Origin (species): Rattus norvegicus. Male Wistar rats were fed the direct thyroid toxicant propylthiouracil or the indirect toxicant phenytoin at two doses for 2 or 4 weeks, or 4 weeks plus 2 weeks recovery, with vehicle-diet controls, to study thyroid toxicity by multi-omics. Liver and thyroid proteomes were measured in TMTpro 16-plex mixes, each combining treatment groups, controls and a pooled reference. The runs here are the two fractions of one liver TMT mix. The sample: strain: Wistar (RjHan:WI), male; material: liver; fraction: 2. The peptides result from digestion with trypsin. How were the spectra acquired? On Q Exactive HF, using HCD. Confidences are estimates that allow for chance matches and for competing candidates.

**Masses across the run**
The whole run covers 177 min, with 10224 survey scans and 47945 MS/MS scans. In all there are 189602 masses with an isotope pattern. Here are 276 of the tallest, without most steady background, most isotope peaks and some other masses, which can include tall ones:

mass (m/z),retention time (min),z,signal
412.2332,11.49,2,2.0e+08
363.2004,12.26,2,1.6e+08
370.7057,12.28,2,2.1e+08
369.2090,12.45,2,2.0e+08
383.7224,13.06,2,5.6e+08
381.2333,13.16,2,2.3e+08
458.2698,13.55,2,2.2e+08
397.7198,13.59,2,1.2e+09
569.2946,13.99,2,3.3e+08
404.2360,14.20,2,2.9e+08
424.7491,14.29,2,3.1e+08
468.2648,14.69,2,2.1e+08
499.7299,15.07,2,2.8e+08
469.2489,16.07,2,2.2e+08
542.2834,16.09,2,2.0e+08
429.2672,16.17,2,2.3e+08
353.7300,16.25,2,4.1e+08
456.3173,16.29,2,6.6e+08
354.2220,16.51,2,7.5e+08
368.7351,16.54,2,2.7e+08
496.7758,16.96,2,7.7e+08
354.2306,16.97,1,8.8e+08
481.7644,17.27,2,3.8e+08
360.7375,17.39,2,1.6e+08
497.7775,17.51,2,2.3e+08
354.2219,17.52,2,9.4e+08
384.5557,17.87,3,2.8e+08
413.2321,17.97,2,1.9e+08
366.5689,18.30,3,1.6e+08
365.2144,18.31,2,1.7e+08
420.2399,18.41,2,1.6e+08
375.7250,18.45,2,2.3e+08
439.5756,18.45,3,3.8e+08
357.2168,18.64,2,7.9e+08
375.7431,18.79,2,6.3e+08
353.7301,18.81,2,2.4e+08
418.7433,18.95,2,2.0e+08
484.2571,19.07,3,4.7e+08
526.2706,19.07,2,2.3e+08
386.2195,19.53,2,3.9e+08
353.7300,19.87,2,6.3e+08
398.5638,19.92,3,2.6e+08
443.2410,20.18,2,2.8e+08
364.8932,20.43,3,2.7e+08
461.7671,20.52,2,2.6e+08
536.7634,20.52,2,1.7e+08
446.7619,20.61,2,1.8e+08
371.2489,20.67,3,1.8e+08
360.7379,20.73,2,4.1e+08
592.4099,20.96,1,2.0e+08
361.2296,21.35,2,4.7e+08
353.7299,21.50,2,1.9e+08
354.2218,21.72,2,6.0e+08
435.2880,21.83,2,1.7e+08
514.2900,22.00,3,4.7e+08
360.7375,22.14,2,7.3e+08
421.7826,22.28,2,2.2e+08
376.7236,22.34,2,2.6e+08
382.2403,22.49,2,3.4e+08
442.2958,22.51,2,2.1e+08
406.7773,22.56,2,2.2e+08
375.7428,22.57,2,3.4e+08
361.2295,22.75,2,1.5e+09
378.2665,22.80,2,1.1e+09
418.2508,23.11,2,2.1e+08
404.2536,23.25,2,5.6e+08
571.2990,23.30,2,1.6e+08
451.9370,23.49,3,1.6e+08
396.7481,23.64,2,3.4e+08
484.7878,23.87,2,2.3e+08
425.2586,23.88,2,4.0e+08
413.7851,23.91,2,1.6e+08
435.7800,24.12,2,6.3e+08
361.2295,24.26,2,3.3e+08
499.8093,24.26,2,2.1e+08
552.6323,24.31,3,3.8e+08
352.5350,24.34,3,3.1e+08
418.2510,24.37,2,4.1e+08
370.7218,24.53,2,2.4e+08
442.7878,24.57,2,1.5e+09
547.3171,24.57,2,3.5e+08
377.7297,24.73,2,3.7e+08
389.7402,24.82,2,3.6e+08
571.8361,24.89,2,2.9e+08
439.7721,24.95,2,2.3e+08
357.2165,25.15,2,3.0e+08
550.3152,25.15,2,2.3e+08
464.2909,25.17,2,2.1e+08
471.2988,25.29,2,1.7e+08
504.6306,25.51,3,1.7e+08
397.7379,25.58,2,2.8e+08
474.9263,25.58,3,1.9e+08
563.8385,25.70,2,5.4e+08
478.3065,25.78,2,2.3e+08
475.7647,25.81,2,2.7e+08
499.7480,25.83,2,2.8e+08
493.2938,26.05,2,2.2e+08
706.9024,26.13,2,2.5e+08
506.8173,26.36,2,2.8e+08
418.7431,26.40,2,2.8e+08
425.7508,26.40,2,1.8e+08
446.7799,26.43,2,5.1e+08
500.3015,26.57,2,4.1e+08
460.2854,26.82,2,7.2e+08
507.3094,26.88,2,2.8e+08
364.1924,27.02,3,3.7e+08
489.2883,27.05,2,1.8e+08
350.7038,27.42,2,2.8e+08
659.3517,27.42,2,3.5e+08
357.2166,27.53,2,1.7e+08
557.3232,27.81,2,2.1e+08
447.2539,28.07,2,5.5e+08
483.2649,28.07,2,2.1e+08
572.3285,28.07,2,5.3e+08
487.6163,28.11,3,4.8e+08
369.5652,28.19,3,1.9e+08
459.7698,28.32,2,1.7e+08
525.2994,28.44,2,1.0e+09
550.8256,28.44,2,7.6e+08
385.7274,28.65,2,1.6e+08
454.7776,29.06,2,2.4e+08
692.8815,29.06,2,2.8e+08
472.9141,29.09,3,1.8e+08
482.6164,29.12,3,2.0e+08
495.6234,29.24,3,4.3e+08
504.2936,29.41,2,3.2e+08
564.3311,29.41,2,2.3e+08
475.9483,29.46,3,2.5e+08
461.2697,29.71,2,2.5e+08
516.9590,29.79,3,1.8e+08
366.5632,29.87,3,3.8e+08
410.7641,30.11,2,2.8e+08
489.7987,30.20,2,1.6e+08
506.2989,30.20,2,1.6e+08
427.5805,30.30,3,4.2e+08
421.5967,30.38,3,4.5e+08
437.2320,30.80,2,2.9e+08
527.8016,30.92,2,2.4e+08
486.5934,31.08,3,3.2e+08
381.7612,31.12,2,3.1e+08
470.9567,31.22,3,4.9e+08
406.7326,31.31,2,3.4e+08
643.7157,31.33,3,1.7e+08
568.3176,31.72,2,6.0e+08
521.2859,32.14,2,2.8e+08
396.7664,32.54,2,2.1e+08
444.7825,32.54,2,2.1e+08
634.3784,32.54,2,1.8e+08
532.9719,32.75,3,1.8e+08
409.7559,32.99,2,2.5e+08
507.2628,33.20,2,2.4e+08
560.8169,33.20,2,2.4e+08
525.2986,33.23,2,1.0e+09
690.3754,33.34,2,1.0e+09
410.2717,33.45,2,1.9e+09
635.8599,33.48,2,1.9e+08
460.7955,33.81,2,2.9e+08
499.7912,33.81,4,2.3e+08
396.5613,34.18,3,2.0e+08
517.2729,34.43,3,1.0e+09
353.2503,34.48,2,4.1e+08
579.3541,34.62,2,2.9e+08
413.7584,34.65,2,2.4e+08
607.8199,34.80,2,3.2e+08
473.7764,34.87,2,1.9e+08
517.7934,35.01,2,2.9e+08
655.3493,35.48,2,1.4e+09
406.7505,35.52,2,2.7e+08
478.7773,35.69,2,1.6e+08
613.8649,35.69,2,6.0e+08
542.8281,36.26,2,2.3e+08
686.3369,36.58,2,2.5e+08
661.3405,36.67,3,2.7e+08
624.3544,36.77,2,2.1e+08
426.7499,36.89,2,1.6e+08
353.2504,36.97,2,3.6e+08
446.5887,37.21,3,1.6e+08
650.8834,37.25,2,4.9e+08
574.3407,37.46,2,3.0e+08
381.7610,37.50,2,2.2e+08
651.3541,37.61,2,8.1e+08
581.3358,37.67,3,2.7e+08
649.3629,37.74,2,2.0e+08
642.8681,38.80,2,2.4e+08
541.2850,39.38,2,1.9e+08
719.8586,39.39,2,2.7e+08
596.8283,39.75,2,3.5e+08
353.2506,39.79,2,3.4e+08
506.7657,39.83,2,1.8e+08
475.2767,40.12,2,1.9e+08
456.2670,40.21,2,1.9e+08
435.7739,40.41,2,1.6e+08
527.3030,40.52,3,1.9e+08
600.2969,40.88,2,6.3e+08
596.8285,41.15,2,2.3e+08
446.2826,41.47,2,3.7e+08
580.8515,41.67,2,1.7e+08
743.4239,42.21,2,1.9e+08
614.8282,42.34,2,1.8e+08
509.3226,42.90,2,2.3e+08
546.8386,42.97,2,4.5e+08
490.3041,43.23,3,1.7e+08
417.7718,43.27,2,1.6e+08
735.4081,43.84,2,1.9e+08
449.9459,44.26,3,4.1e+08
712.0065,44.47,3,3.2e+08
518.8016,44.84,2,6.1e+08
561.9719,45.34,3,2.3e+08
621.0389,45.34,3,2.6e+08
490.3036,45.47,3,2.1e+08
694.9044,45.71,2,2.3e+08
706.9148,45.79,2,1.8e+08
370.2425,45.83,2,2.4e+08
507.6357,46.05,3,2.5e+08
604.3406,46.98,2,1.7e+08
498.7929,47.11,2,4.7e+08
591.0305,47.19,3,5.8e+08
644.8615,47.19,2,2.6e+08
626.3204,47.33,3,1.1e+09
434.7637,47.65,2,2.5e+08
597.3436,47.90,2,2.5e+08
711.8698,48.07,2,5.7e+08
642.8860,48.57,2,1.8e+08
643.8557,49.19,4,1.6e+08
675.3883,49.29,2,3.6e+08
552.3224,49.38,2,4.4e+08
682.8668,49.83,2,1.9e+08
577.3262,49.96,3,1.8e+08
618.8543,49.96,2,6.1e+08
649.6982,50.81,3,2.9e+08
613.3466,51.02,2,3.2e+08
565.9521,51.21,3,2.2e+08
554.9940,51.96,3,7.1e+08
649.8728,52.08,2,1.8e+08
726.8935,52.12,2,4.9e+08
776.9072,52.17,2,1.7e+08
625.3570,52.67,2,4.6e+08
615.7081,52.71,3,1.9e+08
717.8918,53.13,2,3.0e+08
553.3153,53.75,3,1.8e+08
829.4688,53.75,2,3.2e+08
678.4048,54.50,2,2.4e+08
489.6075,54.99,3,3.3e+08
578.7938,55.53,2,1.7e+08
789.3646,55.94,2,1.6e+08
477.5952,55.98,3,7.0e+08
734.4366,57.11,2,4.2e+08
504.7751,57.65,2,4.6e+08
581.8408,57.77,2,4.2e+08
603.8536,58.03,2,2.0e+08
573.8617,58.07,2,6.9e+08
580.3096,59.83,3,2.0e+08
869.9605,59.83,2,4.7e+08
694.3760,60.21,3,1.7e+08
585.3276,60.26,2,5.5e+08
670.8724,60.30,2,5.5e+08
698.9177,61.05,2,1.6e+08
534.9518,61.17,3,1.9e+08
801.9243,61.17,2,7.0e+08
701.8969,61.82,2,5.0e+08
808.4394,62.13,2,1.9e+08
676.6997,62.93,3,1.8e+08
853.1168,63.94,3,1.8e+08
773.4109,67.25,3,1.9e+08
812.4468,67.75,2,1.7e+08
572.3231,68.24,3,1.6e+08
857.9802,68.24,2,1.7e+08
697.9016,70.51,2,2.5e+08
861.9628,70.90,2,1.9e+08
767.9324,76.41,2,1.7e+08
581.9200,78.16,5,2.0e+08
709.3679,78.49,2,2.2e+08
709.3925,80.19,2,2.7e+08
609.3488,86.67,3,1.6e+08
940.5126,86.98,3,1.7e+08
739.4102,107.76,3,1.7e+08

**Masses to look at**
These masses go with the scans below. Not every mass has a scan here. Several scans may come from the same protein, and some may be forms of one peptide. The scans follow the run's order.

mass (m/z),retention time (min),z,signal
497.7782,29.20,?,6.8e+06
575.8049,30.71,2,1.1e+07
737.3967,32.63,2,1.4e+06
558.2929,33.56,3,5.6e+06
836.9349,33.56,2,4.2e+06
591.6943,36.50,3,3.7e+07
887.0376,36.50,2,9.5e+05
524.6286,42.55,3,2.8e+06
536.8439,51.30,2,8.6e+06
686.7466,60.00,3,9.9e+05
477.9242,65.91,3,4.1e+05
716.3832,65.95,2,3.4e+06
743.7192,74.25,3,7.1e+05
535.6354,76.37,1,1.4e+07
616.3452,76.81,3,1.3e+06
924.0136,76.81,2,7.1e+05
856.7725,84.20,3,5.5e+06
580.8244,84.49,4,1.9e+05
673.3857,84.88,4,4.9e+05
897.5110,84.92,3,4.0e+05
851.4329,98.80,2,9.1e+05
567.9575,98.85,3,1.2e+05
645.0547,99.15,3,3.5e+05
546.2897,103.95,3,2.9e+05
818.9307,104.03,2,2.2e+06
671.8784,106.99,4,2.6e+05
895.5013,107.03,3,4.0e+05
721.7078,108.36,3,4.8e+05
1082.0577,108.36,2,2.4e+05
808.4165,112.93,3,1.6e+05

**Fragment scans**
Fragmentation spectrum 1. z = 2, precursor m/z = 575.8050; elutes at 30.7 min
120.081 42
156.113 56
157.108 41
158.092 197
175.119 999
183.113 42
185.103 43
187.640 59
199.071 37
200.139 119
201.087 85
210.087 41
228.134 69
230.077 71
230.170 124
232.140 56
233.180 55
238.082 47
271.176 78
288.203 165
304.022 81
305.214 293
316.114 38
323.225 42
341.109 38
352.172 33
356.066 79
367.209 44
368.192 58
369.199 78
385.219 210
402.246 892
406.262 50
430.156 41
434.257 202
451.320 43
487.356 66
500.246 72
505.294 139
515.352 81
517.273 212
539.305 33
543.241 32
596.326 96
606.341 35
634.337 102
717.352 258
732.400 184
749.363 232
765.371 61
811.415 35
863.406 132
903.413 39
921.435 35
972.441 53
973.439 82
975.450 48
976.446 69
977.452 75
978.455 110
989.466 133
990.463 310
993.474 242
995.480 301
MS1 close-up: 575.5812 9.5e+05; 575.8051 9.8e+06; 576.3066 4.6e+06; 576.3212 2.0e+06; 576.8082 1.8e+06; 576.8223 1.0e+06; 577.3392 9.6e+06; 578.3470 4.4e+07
Ion assignments:
y1 +R: 175.119
y2 +L: 288.203
y3 +N: 402.246
y4 +D: 517.273
y6 +AE: 717.352
b1 +(tmtpro)-E: 434.257
b2 +A: 505.294
b3 +E: 634.337
b4 +D: 749.363
b5 +N: 863.406
y1-18: 157.108
y1-17: 158.092
y2-17: 271.176
y3-17: 385.219
y4-17: 500.246
a1: 406.262
a3: 606.341
internal-NL-28: 200.139
internal-AE: 201.087
internal-NL: 228.134
internal-DN: 230.077
internal-AED: 316.114
internal-AEDN: 430.156
cleaved tag: 305.214
Peptide matches:
1. (tmtpro)-EAEDNLR, 99%

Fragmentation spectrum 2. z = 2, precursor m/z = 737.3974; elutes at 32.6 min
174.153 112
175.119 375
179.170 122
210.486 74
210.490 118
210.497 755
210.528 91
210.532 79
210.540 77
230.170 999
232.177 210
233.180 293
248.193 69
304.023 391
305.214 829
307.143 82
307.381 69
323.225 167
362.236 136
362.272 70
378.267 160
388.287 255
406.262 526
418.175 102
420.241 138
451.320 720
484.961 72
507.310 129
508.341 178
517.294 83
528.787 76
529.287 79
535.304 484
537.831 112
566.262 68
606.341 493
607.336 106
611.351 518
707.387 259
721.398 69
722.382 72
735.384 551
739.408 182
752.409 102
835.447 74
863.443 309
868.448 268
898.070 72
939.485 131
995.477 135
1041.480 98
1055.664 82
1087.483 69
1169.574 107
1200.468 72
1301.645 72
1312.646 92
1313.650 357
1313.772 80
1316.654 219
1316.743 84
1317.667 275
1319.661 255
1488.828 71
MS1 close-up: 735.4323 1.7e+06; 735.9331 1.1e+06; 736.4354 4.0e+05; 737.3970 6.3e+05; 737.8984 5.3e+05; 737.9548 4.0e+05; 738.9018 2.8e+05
Ion assignments:
y1 +K(tmtpro): 451.320
y2 +C(cam): 611.351
y3 +Q: 739.408
y4 +E: 868.448
y5 +A: 939.485
b1 +(tmtpro)-T: 406.262
b2 +E: 535.304
b3 +A: 606.341
b4 +E: 735.384
b5 +Q: 863.443
y3-18: 721.398
y3-17: 722.382
b2-18: 517.294
a1: 378.267
a2: 507.310
a4: 707.387
a5: 835.447
cleaved tag: 305.214
Peptide matches:
1. (tmtpro)-TEAEQC(cam)K(tmtpro), 99%

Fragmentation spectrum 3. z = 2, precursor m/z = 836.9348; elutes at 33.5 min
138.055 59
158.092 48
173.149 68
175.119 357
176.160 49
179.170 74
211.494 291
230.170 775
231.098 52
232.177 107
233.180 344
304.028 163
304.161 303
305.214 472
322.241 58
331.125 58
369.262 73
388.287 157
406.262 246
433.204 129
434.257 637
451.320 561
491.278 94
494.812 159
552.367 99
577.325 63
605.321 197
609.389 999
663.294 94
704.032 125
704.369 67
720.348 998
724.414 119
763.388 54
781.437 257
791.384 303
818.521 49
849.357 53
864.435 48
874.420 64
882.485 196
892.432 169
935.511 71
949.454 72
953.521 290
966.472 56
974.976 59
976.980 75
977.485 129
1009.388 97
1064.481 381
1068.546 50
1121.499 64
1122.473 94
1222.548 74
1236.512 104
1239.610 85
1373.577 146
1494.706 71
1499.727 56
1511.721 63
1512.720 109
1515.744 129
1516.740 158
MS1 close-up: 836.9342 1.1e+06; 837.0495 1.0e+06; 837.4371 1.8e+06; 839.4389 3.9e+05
Ion assignments:
y1 +K(tmtpro): 451.320
y2 +T: 552.367
y3 +G: 609.389
y4 +D: 724.414
y5 +G: 781.437
y6 +T: 882.485
y7 +A: 953.521
y8 +D: 1068.546
y10 +GN: 1239.610
b1 +(tmtpro)-E: 434.257
b2 +G: 491.278
b3 +N: 605.321
b4 +D: 720.348
b5 +A: 791.384
b6 +T: 892.432
b7 +G: 949.454
b8 +D: 1064.481
b9 +G: 1121.499
b10 +T: 1222.548
y7-18: 935.511
b6-18: 874.420
a1: 406.262
a3: 577.325
a5: 763.388
a6: 864.435
internal-TGDG: 331.125
cleaved tag: 305.214
Peptide matches:
1. (tmtpro)-EGNDATGDGTK(tmtpro), 99%

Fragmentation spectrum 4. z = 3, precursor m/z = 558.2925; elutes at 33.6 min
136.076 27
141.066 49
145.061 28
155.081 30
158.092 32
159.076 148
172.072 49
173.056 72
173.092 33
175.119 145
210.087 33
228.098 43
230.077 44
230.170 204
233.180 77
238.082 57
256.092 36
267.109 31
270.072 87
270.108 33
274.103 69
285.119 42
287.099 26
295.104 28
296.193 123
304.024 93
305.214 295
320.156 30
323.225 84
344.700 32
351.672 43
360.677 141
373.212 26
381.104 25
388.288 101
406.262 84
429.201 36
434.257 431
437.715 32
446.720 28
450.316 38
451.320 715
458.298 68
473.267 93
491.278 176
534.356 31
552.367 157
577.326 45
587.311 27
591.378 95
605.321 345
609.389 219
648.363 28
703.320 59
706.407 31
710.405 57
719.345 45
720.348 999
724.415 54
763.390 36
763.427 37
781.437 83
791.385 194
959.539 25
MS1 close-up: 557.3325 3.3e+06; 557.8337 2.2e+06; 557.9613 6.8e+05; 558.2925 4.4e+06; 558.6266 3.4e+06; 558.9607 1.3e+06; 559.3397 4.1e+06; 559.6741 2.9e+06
Same neutral mass as scan 3, in a different charge state and at about the same time. Recurring here: scan 3's b3, b4, b5, y1, y2, y3, y4 and y5.
Ion assignments:
y1 +K(tmtpro): 451.320
y2 +T: 552.367
y3 +G: 609.389
y4 +D: 724.415
y5 +G: 781.437
b1 +(tmtpro)-E: 434.257
b2 +G: 491.278
b3 +N: 605.321
b4 +D: 720.348
b5 +A: 791.385
y2-18: 534.356
y3-18: 591.378
y3-18^2: 296.193
y4-18: 706.407
y5-18: 763.427
b2-18: 473.267
b3-18: 587.311
b4-17: 703.320
a1: 406.262
a3: 577.326
a5: 763.390
internal-TG-18: 141.066
internal-GD-28: 145.061
internal-AT-18: 155.081
internal-TG: 159.076
internal-GN: 172.072
internal-GD: 173.056
internal-AT: 173.092
internal-ND: 230.077
internal-TGD-18: 256.092
internal-TGD: 274.103
internal-GND: 287.099
cleaved tag: 305.214
Peptide matches:
1. (tmtpro)-EGNDATGDGTK(tmtpro), 99%

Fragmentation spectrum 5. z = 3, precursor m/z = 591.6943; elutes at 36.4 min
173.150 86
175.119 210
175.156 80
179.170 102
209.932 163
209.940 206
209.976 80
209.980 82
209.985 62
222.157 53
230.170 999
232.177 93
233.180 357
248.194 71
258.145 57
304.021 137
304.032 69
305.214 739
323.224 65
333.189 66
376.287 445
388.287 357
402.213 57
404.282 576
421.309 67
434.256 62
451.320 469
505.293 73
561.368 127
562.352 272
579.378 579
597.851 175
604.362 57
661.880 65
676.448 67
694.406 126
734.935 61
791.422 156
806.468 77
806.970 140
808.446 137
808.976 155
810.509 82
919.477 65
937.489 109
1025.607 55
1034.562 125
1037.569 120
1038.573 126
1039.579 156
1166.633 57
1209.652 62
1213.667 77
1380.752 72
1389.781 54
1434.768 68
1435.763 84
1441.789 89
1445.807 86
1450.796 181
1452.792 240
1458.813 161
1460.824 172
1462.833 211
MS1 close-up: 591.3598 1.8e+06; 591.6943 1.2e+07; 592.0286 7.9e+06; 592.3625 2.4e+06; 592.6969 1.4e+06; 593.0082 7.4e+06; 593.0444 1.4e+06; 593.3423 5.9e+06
Ion assignments:
y1 +K(tmtpro): 451.320
y2 +Q: 579.378
y3 +D: 694.406
y4 +N: 808.446
y5 +E: 937.489
b1 +(tmtpro)-V: 404.282
b5^2: 597.851
b6^2 +Q: 661.880
y2-18: 561.368
y2-17: 562.352
y4-17: 791.422
y5-18: 919.477
a1: 376.287
cleaved tag: 305.214
Peptide matches:
1. (tmtpro)-VK(tmtpro)ENDQK(tmtpro), 99%

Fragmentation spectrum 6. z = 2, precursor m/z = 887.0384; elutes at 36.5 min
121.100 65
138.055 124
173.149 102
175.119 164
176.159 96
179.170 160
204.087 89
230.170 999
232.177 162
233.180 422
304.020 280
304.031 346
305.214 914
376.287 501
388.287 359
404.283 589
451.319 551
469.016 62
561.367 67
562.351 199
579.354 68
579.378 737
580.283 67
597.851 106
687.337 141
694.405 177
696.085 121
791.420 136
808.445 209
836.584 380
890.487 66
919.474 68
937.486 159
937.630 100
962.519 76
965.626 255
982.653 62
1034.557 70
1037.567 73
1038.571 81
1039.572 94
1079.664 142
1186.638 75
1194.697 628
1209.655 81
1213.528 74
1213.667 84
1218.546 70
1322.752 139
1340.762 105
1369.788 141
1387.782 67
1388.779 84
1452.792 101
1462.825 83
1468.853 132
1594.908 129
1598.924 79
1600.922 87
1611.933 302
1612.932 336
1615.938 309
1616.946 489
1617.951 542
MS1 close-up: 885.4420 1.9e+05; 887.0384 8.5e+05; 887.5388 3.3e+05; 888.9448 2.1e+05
The same neutral mass as scan 5, in a different charge state and at about the same time. Shared peaks include that scan's b1, b5^2, y1, y2, y3, y4 and y5.
Ion assignments:
y1 +K(tmtpro): 451.319
y2 +Q: 579.378
y3 +D: 694.405
y4 +N: 808.445
y5 +E: 937.486
y6 +K(tmtpro): 1369.788
b1 +(tmtpro)-V: 404.283
b2 +K(tmtpro): 836.584
b3 +E: 965.626
b4 +N: 1079.664
b5 +D: 1194.697
b5^2: 597.851
b6 +Q: 1322.752
y2-18: 561.367
y2-17: 562.351
y4-17: 791.420
y5-18: 919.474
a1: 376.287
a3: 937.630
cleaved tag: 305.214
Peptide matches:
1. (tmtpro)-VK(tmtpro)ENDQK(tmtpro), 99%

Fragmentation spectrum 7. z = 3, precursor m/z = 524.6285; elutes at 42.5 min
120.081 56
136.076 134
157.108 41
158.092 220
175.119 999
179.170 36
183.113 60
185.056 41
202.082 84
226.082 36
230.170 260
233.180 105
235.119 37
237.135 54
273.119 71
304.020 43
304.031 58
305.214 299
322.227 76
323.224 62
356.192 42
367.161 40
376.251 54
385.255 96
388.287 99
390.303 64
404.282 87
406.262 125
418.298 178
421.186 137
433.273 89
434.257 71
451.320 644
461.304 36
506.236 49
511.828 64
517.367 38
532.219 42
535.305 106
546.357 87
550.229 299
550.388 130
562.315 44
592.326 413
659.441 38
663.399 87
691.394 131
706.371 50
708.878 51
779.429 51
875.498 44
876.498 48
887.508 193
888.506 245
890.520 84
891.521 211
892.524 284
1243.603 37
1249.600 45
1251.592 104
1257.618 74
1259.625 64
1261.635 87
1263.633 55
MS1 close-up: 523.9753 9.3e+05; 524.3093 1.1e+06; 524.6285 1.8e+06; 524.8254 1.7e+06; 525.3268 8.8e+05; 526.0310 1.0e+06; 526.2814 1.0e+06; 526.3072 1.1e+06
Ion assignments:
y1 +R: 175.119
y3 +MD: 421.186
y4 +E: 550.229
b1 +(tmtpro)-I: 418.298
b4^2 +K(tmtpro)GD: 511.828
y1-18: 157.108
y1-17: 158.092
y2-17: 273.119
y4-18: 532.219
a1: 390.303
cleaved tag: 305.214
Peptide matches:
1. (tmtpro)-IK(tmtpro)GDEMDR, 98%

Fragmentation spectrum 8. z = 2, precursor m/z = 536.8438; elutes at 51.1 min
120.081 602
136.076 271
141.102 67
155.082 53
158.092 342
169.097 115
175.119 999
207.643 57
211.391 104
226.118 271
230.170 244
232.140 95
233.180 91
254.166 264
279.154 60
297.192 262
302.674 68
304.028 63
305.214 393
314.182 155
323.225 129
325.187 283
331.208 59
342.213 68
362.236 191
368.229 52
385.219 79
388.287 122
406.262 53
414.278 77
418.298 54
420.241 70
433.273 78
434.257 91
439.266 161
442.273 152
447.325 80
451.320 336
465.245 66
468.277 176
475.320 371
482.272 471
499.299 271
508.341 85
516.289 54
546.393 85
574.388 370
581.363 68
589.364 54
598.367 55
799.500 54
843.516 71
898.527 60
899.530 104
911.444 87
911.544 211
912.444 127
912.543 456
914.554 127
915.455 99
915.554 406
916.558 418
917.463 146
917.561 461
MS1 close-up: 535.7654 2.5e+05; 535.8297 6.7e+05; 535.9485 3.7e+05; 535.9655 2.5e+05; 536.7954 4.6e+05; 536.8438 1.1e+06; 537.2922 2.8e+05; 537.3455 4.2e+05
Ion assignments:
y1 +R: 175.119
y3 +GV: 331.208
y5 +PA: 499.299
y6 +V: 598.367
b1 +(tmtpro)-G: 362.236
b2 +L: 475.320
b3 +V: 574.388
b6 +PAG: 799.500
y1-17: 158.092
y3-17: 314.182
y4-17: 385.219
y5-17: 482.272
a2: 447.325
a3: 546.393
internal-PAG: 226.118
internal-VPAG: 325.187
cleaved tag: 305.214
Peptide matches:
1. (tmtpro)-GLVPAGVR, 99%

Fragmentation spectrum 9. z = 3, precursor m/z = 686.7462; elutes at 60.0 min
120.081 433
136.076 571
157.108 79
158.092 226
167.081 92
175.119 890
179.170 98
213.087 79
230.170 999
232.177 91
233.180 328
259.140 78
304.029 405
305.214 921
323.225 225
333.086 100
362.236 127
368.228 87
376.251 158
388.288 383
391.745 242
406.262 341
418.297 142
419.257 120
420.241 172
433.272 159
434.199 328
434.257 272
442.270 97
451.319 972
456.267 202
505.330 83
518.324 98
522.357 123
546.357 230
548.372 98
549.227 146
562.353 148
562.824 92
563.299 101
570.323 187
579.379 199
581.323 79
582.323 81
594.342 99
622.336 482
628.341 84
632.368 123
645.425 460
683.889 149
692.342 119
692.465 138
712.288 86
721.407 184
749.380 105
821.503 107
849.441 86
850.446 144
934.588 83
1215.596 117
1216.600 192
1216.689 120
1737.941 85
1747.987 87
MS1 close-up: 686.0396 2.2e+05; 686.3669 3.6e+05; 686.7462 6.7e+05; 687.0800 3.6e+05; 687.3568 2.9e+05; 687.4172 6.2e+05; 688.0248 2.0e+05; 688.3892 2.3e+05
Ion assignments:
y1 +K(tmtpro): 451.319
y2 +Q: 579.379
y3 +L: 692.465
y4 +E: 821.503
y5 +L: 934.588
b1 +(tmtpro)-E: 434.257
b2 +E: 563.299
b3 +E: 692.342
b4^2 +K(tmtpro): 562.824
b6^2 +LE: 683.889
y2-17: 562.353
a1: 406.262
cleaved tag: 305.214
Peptide matches:
1. (tmtpro)-EEEK(tmtpro)LELQK(tmtpro), 99%

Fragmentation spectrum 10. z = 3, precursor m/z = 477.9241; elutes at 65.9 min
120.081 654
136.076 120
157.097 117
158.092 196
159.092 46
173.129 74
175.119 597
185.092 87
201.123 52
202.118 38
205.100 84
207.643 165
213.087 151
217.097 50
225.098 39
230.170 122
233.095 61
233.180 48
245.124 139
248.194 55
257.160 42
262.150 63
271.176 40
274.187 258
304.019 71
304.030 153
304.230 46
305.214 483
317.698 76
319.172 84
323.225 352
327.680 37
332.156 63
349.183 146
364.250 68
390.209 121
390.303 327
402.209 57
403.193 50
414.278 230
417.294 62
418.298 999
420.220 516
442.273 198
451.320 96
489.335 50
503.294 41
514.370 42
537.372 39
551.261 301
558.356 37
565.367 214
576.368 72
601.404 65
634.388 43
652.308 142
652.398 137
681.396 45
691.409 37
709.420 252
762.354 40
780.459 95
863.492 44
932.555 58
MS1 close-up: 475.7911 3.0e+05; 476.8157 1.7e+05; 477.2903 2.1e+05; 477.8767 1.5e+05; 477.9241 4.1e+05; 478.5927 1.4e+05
Ion assignments:
y1 +R: 175.119
y2 +S: 262.150
y3 +S: 349.183
y4 +A: 420.220
y5 +M: 551.261
y6 +T: 652.308
b1 +(tmtpro)-L: 418.298
b2 +F: 565.367
b3 +S: 652.398
b4 +G: 709.420
b5 +A: 780.459
y1-17: 158.092
y2-17: 245.124
y3-17: 332.156
y4-18: 402.209
y4-17: 403.193
y8-18: 762.354
b3-18: 634.388
b4-18: 691.409
b6-18: 863.492
a1: 390.303
a2: 537.372
internal-TM-28: 205.100
internal-TM: 233.095
immonium F: 120.081
cleaved tag: 305.214
Peptide matches:
1. (tmtpro)-LFSGATMASSR, 99%

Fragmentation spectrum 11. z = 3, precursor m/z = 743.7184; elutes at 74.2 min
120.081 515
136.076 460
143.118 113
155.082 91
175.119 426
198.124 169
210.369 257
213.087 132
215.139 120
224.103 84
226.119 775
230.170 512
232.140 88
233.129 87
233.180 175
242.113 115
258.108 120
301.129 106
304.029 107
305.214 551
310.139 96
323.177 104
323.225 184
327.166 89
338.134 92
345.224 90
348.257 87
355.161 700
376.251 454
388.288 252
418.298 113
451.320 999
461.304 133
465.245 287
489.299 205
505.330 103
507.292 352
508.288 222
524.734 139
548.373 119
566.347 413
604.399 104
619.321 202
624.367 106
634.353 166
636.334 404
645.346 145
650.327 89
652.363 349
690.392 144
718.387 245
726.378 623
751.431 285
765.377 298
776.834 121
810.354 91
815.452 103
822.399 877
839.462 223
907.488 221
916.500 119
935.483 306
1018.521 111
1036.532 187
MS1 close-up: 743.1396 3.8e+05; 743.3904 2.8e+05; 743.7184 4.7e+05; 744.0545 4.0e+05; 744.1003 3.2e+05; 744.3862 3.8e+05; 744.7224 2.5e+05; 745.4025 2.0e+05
Ion assignments:
y1 +K(tmtpro): 451.320
y2 +D: 566.347
y3 +C(cam): 726.378
y4 +I: 839.462
b1 +(tmtpro)-A: 376.251
b2 +M: 507.292
b3 +E: 636.334
b4 +E: 765.377
b5 +G: 822.399
b6 +L: 935.483
b7 +T: 1036.532
b7-18: 1018.521
a1: 348.257
a6: 907.488
internal-TPQ: 327.166
internal-PQE: 355.161
cleaved tag: 305.214
Peptide matches:
1. (tmtpro)-AMEEGLTPQEIC(cam)DK(tmtpro), 99%
Likely also present: (tmtpro)-AGGC(cam)C(cam)HTFGENGLEFDTGIHYIGR, 4+, precursor 743.85. Ions: y1 175.119, y2 232.140, y3 345.224, y4 508.288, y5 645.346, b4 650.327, b5 810.354, y7 815.452, y8 916.500

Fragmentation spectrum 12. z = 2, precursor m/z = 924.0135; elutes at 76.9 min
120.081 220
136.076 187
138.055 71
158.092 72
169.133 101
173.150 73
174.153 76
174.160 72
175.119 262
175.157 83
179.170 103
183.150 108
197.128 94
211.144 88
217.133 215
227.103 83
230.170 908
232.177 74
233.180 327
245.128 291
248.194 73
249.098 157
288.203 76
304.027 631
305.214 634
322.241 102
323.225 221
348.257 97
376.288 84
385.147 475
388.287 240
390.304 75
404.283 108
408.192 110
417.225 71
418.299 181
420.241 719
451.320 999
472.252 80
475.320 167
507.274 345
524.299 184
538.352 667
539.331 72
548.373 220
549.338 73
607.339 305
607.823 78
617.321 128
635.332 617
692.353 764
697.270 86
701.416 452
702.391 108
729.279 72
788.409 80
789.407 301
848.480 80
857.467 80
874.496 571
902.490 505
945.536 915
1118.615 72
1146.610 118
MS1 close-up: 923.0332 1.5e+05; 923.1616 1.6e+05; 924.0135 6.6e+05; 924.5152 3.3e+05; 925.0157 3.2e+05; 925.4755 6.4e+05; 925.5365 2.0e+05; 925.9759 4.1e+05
Ion assignments:
y1 +K(tmtpro): 451.320
y2 +S: 538.352
y3 +Y: 701.416
y4 +F: 848.480
y5 +P: 945.536
b1 +(tmtpro)-D: 420.241
b2 +S: 507.274
b3 +Q: 635.332
b4 +G: 692.353
b5 +P: 789.407
b6 +L: 902.490
b8 +PF: 1146.610
b3-18: 617.321
a3: 607.339
a6: 874.496
a8: 1118.615
internal-PL-28: 183.150
internal-PL: 211.144
internal-PF-28: 217.133
internal-PF: 245.128
internal-PFY: 408.192
immonium F: 120.081
immonium Y: 136.076
cleaved tag: 305.214
Peptide matches:
1. (tmtpro)-DSQGPLPFYSK(tmtpro), 99%

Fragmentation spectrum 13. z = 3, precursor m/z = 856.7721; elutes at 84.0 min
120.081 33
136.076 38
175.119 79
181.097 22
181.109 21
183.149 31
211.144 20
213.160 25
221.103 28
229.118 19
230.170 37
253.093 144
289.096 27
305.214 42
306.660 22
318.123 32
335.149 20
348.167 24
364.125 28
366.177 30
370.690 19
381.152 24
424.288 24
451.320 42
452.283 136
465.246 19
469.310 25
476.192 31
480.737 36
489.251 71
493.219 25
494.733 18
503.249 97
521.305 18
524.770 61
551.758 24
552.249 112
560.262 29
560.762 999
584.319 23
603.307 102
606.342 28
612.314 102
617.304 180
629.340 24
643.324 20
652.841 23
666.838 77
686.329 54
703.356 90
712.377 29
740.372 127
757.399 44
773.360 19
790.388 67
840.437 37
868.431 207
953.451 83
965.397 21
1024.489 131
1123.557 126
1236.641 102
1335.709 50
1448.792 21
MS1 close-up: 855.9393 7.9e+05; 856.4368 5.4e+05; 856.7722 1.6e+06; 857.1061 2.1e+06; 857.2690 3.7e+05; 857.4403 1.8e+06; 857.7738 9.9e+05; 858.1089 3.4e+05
Ion assignments:
y1 +R: 175.119
y2 +C(cam): 335.149
y4 +GT: 493.219
y6 +PL: 703.356
y7 +S: 790.388
y8 +Y: 953.451
y9 +A: 1024.489
y10 +V: 1123.557
y11 +I: 1236.641
y12 +V: 1335.709
y13 +I: 1448.792
b1 +(tmtpro)-F: 452.283
b2 +C(cam): 612.314
b3 +Q: 740.372
b4 +Q: 868.431
b5^2 +H: 503.249
b6^2 +D: 560.762
b7^2 +I: 617.304
b8^2 +V: 666.838
y2-17: 318.123
y4-17: 476.192
y6-17: 686.329
y7-17: 773.360
b5-17^2: 494.733
b6-18^2: 551.758
b6-17^2: 552.249
a1: 424.288
a2: 584.319
a3: 712.377
a4: 840.437
internal-PL-28: 183.149
internal-PL: 211.144
internal-IV: 213.160
internal-DI: 229.118
internal-HD: 253.093
internal-C(cam)Q: 289.096
internal-HDI: 366.177
internal-QHD: 381.152
internal-HDIV: 465.246
immonium F: 120.081
immonium Y: 136.076
cleaved tag: 305.214
Peptide matches:
1. (tmtpro)-FC(cam)QQHDIVIVAYSPLGTC(cam)R, 99%

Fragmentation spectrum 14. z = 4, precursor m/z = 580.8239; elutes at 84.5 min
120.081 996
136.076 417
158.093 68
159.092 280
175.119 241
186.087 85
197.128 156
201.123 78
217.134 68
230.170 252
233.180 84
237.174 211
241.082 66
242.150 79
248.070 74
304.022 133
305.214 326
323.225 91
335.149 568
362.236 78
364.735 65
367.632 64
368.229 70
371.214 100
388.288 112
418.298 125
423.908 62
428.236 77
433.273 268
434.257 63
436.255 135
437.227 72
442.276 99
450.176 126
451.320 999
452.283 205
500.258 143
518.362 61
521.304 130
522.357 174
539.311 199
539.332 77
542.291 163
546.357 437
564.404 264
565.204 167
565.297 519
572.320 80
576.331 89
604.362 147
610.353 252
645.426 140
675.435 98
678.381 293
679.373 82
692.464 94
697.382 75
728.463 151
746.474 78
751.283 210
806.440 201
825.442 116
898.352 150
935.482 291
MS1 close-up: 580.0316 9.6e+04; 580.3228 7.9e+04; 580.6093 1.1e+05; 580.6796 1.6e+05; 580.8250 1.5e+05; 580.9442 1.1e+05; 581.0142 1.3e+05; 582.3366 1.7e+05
Ion assignments:
y1 +K(tmtpro): 451.320
y2 +A: 522.357
b1 +(tmtpro)-G: 362.236
b2 +A: 433.273
b3 +L: 546.357
b4 +V: 645.426
b5 +T: 746.474
b5-18: 728.463
a3: 518.362
immonium Y: 136.076
cleaved tag: 305.214
Peptide matches:
1. (tmtpro)-GALVTVGQLSC(cam)YDQAK(tmtpro) as its M+2 isotope, 90%

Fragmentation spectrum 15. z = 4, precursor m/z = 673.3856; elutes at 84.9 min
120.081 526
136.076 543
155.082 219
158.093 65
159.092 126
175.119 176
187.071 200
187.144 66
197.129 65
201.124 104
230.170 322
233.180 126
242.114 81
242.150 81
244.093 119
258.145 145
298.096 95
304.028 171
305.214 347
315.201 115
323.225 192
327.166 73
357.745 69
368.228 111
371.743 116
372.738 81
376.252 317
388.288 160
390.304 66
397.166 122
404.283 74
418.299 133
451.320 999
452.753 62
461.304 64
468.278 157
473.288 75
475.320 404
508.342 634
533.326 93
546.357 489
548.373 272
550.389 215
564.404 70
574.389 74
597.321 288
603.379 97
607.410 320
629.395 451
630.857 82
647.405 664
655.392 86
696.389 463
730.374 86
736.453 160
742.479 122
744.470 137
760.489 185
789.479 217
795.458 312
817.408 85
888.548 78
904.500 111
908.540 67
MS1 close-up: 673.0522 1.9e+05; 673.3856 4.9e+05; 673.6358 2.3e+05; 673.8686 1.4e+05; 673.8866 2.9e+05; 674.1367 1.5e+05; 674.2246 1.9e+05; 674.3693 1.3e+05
Ion assignments:
y1 +K(tmtpro): 451.320
y2 +G: 508.342
y3 +V: 607.410
y4 +H: 744.470
y4^2: 372.738
y5 +C(cam): 904.500
y5^2: 452.753
y9^2: 630.857
b1 +(tmtpro)-A: 376.252
b2 +V: 475.320
b3 +A: 546.357
b4 +T: 647.405
b5 +L: 760.489
b6 +Q: 888.548
b4-18: 629.395
b5-18: 742.479
internal-GE: 187.071
internal-LS: 201.124
internal-LQ: 242.150
internal-GEG: 244.093
internal-GLS: 258.145
internal-C(cam)H: 298.096
internal-VC(cam)H: 397.166
cleaved tag: 305.214
Peptide matches:
1. (tmtpro)-AVATLQGEGLSVTGVVC(cam)HVGK(tmtpro), 99%
Likely also present: (tmtpro)-YEVVLSPGMGEVK(tmtpro), 3+, precursor 672.72. Ions: y2 550.389, b2 597.321, b3 696.389, y4 736.453, b4 795.458, b5 908.540

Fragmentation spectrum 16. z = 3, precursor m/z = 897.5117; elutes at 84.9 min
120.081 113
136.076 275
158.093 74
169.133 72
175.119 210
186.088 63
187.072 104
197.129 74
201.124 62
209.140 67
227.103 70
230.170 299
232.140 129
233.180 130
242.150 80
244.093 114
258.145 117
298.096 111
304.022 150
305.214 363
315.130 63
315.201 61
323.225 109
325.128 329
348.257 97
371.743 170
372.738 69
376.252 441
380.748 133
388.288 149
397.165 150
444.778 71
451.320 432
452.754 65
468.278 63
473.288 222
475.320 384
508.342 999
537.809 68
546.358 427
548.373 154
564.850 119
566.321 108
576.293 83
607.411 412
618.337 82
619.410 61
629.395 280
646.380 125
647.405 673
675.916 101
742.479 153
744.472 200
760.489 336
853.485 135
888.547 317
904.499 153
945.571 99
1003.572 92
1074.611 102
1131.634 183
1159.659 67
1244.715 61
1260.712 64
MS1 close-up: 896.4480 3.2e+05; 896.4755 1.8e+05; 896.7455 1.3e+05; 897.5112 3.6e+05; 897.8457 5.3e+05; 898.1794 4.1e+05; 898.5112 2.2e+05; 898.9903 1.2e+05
The same neutral mass as scan 15, at another charge and at about the same time. Shared peaks include scan 15's b6, y1, y2, y3, y4, y4^2, y5 and y5^2.
Ion assignments:
y1 +K(tmtpro): 451.320
y2 +G: 508.342
y3 +V: 607.411
y4 +H: 744.472
y4^2: 372.738
y5 +C(cam): 904.499
y5^2: 452.754
y6 +V: 1003.572
y8 +GV: 1159.659
y9 +T: 1260.712
b1 +(tmtpro)-A: 376.252
b2 +V: 475.320
b3 +A: 546.358
b4 +T: 647.405
b5 +L: 760.489
b6 +Q: 888.547
b7 +G: 945.571
b8 +E: 1074.611
b9 +G: 1131.634
b10 +L: 1244.715
b4-18: 629.395
b5-18: 742.479
a1: 348.257
a4: 619.410
internal-QG-28: 158.093
internal-QG: 186.088
internal-GE: 187.072
internal-LS: 201.124
internal-LQ: 242.150
internal-GEG: 244.093
internal-GLS: 258.145
internal-C(cam)H: 298.096
internal-QGE: 315.130
internal-VC(cam)H: 397.165
cleaved tag: 305.214
Peptide matches:
1. (tmtpro)-AVATLQGEGLSVTGVVC(cam)HVGK(tmtpro), 99%

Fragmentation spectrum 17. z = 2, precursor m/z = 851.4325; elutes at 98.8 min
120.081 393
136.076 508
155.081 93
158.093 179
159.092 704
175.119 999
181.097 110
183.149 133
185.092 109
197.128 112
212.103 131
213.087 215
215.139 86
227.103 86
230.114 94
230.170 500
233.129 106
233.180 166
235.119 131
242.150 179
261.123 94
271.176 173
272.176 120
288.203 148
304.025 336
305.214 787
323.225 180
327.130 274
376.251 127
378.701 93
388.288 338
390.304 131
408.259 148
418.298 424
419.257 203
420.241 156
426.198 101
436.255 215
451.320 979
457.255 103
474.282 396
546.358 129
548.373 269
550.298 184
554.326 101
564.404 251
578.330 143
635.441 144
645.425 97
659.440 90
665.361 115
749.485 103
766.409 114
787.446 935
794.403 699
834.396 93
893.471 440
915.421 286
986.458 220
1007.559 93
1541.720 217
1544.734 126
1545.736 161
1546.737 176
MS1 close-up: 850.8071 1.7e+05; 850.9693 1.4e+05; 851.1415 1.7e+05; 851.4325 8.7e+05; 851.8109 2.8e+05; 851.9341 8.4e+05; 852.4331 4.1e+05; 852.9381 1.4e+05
Ion assignments:
y1 +R: 175.119
y2 +L: 288.203
y3 +W: 474.282
y6 +AIE: 787.446
b1 +(tmtpro)-M: 436.255
b2 +N: 550.298
b5 +YSD: 915.421
b6 +A: 986.458
y1-17: 158.093
y2-17: 271.176
y3-17: 457.255
a1: 408.259
immonium Y: 136.076
immonium W: 159.092
cleaved tag: 305.214
Peptide matches:
1. (tmtpro)-MNYSDAIEWLR, 99%

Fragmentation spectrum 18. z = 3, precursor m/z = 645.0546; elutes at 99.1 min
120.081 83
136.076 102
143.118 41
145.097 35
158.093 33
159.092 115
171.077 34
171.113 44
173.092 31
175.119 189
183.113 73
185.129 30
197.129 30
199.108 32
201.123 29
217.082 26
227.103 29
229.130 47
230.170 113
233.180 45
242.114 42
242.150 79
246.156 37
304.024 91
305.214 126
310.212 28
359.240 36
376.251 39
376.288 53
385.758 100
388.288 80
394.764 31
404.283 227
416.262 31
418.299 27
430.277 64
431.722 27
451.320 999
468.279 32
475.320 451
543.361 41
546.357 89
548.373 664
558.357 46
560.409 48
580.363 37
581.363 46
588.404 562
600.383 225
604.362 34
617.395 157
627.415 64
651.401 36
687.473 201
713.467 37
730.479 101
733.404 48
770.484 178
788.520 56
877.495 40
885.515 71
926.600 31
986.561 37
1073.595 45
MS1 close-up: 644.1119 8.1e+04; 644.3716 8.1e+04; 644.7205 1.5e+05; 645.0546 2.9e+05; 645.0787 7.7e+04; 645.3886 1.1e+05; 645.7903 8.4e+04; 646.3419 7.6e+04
Ion assignments:
y1 +R: 175.119
y2 +A: 246.156
y3 +I: 359.240
y4 +A: 430.277
y5 +L: 543.361
y6 +G: 600.383
y7 +I: 713.467
y8 +G: 770.484
y9 +D: 885.515
y10 +T: 986.561
y11 +S: 1073.595
b1 +(tmtpro)-V: 404.283
b2 +A: 475.320
b3 +L: 588.404
b4 +V: 687.473
b5 +T: 788.520
y1-17: 158.093
y2-17: 229.130
a1: 376.288
a3: 560.409
internal-GLA: 242.150
cleaved tag: 305.214
Peptide matches:
1. (tmtpro)-VALVTASTDGIGLAIAR as its M+1 isotope, 99%

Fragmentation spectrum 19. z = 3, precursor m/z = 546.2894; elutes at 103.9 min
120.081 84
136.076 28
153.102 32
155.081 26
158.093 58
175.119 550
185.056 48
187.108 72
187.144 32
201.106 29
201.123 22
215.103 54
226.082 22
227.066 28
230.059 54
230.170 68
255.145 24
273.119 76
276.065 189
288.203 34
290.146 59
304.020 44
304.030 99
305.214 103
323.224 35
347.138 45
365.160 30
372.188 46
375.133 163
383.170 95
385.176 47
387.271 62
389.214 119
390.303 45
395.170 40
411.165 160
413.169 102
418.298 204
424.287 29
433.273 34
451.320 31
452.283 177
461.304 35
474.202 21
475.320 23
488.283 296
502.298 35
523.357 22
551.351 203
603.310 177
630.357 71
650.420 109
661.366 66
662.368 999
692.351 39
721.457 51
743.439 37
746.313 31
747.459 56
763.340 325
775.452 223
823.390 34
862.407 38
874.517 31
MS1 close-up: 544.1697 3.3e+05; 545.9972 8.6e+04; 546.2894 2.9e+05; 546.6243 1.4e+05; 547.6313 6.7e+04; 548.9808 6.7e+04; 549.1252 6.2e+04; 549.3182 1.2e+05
Ion assignments:
y1 +R: 175.119
y2 +D: 290.146
y3 +V: 389.214
y4 +V: 488.283
y5 +D: 603.310
y6 +C(cam): 763.340
y7 +V: 862.407
b1 +(tmtpro)-L: 418.298
b3 +ED: 662.368
b4 +L: 775.452
b5 +V: 874.517
y1-17: 158.093
y2-17: 273.119
y3-17: 372.188
y6-17: 746.313
a1: 390.303
a4: 747.459
internal-DV-28: 187.108
internal-DV: 215.103
internal-C(cam)D: 276.065
internal-VC(cam)D: 375.133
internal-VC(cam)DV: 474.202
cleaved tag: 305.214
Peptide matches:
1. (tmtpro)-LEDLVC(cam)DVVDR, 99%

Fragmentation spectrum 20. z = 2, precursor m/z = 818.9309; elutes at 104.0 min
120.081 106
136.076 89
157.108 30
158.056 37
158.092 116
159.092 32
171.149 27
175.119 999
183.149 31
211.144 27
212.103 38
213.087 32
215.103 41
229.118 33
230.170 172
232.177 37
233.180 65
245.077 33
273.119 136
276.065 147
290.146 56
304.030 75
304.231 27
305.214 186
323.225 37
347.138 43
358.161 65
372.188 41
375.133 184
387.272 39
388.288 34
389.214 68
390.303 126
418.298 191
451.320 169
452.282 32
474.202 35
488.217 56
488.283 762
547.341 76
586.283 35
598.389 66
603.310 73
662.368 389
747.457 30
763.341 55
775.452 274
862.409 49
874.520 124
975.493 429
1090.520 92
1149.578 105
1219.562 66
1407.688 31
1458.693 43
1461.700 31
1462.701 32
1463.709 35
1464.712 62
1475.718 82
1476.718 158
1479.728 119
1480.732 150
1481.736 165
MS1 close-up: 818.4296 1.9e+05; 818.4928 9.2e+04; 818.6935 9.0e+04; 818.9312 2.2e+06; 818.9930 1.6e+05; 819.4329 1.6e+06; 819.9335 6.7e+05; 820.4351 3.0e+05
Same neutral mass as scan 19, at another charge and at about the same time. Shared peaks include that scan's b5, y1, y2, y3, y4, y5, y6 and y7.
Ion assignments:
y1 +R: 175.119
y2 +D: 290.146
y3 +V: 389.214
y4 +V: 488.283
y5 +D: 603.310
y6 +C(cam): 763.341
y7 +V: 862.409
y8 +L: 975.493
y9 +D: 1090.520
y10 +E: 1219.562
b1 +(tmtpro)-L: 418.298
b2 +E: 547.341
b3 +D: 662.368
b4 +L: 775.452
b5 +V: 874.520
b7 +C(cam)D: 1149.578
y1-18: 157.108
y1-17: 158.092
y2-17: 273.119
y3-17: 372.188
y5-17: 586.283
a1: 390.303
a4: 747.457
internal-DV: 215.103
internal-DL: 229.118
internal-ED: 245.077
internal-C(cam)D: 276.065
internal-EDL: 358.161
internal-VC(cam)D: 375.133
internal-VC(cam)DV: 474.202
internal-DLVC(cam): 488.217
cleaved tag: 305.214
Peptide matches:
1. (tmtpro)-LEDLVC(cam)DVVDR, 99%

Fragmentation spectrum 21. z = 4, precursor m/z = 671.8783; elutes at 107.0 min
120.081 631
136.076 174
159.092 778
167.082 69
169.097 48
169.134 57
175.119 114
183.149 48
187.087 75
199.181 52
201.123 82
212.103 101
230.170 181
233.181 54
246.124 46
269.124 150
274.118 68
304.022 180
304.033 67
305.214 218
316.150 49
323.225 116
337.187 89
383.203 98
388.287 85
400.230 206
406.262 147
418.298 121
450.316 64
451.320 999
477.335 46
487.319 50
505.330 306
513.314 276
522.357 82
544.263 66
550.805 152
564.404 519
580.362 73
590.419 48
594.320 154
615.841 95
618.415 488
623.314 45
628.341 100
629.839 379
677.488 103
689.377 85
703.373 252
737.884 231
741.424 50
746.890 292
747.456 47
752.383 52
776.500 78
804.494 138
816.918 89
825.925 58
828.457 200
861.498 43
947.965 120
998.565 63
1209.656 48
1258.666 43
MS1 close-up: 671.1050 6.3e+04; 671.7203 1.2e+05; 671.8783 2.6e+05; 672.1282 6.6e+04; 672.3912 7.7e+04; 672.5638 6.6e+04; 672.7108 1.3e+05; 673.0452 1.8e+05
Ion assignments:
y1 +K(tmtpro): 451.320
y2 +I: 564.404
y3 +L: 677.488
b1 +(tmtpro)-I: 418.298
b7^2: 550.805
b8^2 +S: 594.320
b9 +A: 1258.666
b9^2: 629.839
b10^2 +F: 703.373
b11^2 +S: 746.890
b14^2 +WTD: 947.965
b11-18^2: 737.884
internal-SW-28: 246.124
internal-SW: 274.118
internal-RPE: 383.203
immonium F: 120.081
immonium W: 159.092
cleaved tag: 305.214
Peptide matches:
1. (tmtpro)-IRPEGQDSAFSWTDLLIK(tmtpro), 99%

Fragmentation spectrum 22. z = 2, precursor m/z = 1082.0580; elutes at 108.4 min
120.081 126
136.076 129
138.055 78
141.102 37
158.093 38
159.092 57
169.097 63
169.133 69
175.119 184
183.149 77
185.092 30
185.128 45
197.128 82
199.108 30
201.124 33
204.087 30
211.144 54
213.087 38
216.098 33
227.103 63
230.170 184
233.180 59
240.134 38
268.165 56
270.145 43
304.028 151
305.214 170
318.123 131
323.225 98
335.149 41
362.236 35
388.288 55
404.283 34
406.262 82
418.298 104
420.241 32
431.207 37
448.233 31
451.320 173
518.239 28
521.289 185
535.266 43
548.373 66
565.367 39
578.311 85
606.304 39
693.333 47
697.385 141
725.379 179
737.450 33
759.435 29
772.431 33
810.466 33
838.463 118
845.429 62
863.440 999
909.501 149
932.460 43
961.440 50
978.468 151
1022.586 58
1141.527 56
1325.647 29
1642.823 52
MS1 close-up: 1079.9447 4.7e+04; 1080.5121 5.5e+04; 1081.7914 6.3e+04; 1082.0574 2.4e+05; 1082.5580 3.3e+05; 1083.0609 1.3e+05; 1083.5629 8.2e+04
Ion assignments:
y1 +R: 175.119
y2 +C(cam): 335.149
y3 +L: 448.233
y4 +S: 535.266
y5 +A: 606.304
y6 +S: 693.333
y8 +GL: 863.440
y9 +N(deam): 978.468
y10 +Y: 1141.527
y12 +AL: 1325.647
y15 +GFL: 1642.823
b1 +(tmtpro)-T: 406.262
b2 +D: 521.289
b3 +G: 578.311
b4 +F: 725.379
b5 +L: 838.463
b6 +A: 909.501
b7 +L: 1022.586
y1-17: 158.093
y2-17: 318.123
y3-17: 431.207
y4-17: 518.239
y8-18: 845.429
y9-17: 961.440
a4: 697.385
a5: 810.466
internal-LA: 185.128
internal-LS: 201.124
immonium F: 120.081
immonium Y: 136.076
cleaved tag: 305.214
Peptide matches:
1. (tmtpro)-TDGFLALYN(deam)GLSASLC(cam)R, 99%

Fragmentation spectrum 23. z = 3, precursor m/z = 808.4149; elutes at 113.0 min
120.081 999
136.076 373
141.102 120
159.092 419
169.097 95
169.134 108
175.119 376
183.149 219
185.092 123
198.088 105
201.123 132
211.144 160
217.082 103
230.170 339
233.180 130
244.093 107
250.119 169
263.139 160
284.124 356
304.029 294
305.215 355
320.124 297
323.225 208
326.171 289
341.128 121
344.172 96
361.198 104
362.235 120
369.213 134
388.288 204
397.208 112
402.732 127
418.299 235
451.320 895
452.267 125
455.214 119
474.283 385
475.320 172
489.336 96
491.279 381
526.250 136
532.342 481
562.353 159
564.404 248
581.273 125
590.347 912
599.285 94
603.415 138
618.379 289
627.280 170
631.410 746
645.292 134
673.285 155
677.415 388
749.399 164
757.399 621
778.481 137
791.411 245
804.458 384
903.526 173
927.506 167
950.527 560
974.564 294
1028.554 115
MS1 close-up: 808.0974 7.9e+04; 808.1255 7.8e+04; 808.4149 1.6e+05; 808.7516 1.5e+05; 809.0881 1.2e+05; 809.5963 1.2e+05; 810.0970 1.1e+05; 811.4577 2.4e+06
Ion assignments:
y1 +R: 175.119
y2 +W: 361.198
y3 +I: 474.283
y6 +PAD: 757.399
y8 +GI: 927.506
y9 +T: 1028.554
b1 +(tmtpro)-G: 362.235
b2 +I: 475.320
b3 +G: 532.342
b4 +V: 631.410
b5 +F: 778.481
b7 +GD: 950.527
y2-17: 344.172
a4: 603.415
internal-PAD: 284.124
internal-FGD: 320.124
internal-TGIP: 369.213
internal-IPAD: 397.208
immonium F: 120.081
immonium W: 159.092
cleaved tag: 305.215
Peptide matches:
1. (tmtpro)-GIGVFGDMAQDTGIPADIWR, 99%

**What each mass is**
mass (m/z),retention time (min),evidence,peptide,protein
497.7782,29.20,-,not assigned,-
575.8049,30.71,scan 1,(tmtpro)-EAEDNLR,Nars1
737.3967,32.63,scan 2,(tmtpro)-TEAEQC(cam)K(tmtpro),Snrnp200
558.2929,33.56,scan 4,(tmtpro)-EGNDATGDGTK(tmtpro),Nars1
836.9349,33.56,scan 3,(tmtpro)-EGNDATGDGTK(tmtpro),Nars1
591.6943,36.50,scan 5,(tmtpro)-VK(tmtpro)ENDQK(tmtpro),Large ribosomal subunit protein eL21 (D3ZPN7)
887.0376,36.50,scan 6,(tmtpro)-VK(tmtpro)ENDQK(tmtpro),Large ribosomal subunit protein eL21 (D3ZPN7)
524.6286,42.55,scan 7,(tmtpro)-IK(tmtpro)GDEMDR,Mars1
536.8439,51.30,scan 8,(tmtpro)-GLVPAGVR,Slc25a10
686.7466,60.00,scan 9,(tmtpro)-EEEK(tmtpro)LELQK(tmtpro),Snrnp200
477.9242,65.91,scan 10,(tmtpro)-LFSGATMASSR,Slc25a10
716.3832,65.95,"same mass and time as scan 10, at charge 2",(tmtpro)-LFSGATMASSR,Slc25a10
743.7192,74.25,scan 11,(tmtpro)-AMEEGLTPQEIC(cam)DK(tmtpro),Mars1
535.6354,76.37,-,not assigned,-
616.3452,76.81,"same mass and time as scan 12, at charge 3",(tmtpro)-DSQGPLPFYSK(tmtpro),Slc25a10
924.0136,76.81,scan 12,(tmtpro)-DSQGPLPFYSK(tmtpro),Slc25a10
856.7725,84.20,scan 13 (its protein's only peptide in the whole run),(tmtpro)-FC(cam)QQHDIVIVAYSPLGTC(cam)R,Akr1d1 (rests on one peptide)
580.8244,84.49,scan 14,(tmtpro)-GALVTVGQLSC(cam)YDQAK(tmtpro) as its M+2 isotope,Slc25a10
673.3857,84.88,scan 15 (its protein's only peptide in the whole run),(tmtpro)-AVATLQGEGLSVTGVVC(cam)HVGK(tmtpro),Dhrs4 (rests on one peptide)
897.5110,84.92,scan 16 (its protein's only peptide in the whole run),(tmtpro)-AVATLQGEGLSVTGVVC(cam)HVGK(tmtpro),Dhrs4 (rests on one peptide)
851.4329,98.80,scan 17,(tmtpro)-MNYSDAIEWLR,Nars1
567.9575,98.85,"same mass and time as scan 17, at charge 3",(tmtpro)-MNYSDAIEWLR,Nars1
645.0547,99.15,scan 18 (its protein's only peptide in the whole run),(tmtpro)-VALVTASTDGIGLAIAR as its M+1 isotope,Dhrs4 (rests on one peptide)
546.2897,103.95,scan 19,(tmtpro)-LEDLVC(cam)DVVDR,Nars1
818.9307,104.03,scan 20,(tmtpro)-LEDLVC(cam)DVVDR,Nars1
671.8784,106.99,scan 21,(tmtpro)-IRPEGQDSAFSWTDLLIK(tmtpro),Mars1
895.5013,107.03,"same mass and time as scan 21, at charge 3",(tmtpro)-IRPEGQDSAFSWTDLLIK(tmtpro),Mars1
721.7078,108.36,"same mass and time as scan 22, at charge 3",(tmtpro)-TDGFLALYN(deam)GLSASLC(cam)R,Slc25a10
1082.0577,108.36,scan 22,(tmtpro)-TDGFLALYN(deam)GLSASLC(cam)R,Slc25a10
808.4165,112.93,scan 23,(tmtpro)-GIGVFGDMAQDTGIPADIWR,Mars1

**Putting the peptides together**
- Scans 1, 3, 4, 17, 19 and 20: 4 peptides of Asparagine--tRNA ligase, cytoplasmic (Nars1, F1LPV0). These scans cover residues 23-33, 95-101, 365-375 and 402-412 of its 559 residues.
- Scans 2 and 9: 2 peptides of U5 small nuclear ribonucleoprotein 200 kDa helicase (Snrnp200, F1LNJ2). These scans cover residues 764-770 and 1031-1039 of its 2139 residues.
- Scans 7, 11, 21 and 23: 4 peptides of Methionine--tRNA ligase, cytoplasmic (Mars1, D3Z941). These scans cover residues 324-337, 601-620, 626-643 and 730-737 of its 979 residues.
- Scans 8, 10, 12, 14 and 22: 5 peptides of Mitochondrial dicarboxylate carrier (Slc25a10, O89035). These scans cover residues 53-69, 91-101, 159-185 and 254-261 of its 286 residues.
- Scans 15, 16 and 18: 2 peptides of Dehydrogenase/reductase SDR family member 4 (Dhrs4, Q8VID1). These scans cover residues 35-51 and 73-93 of its 279 residues.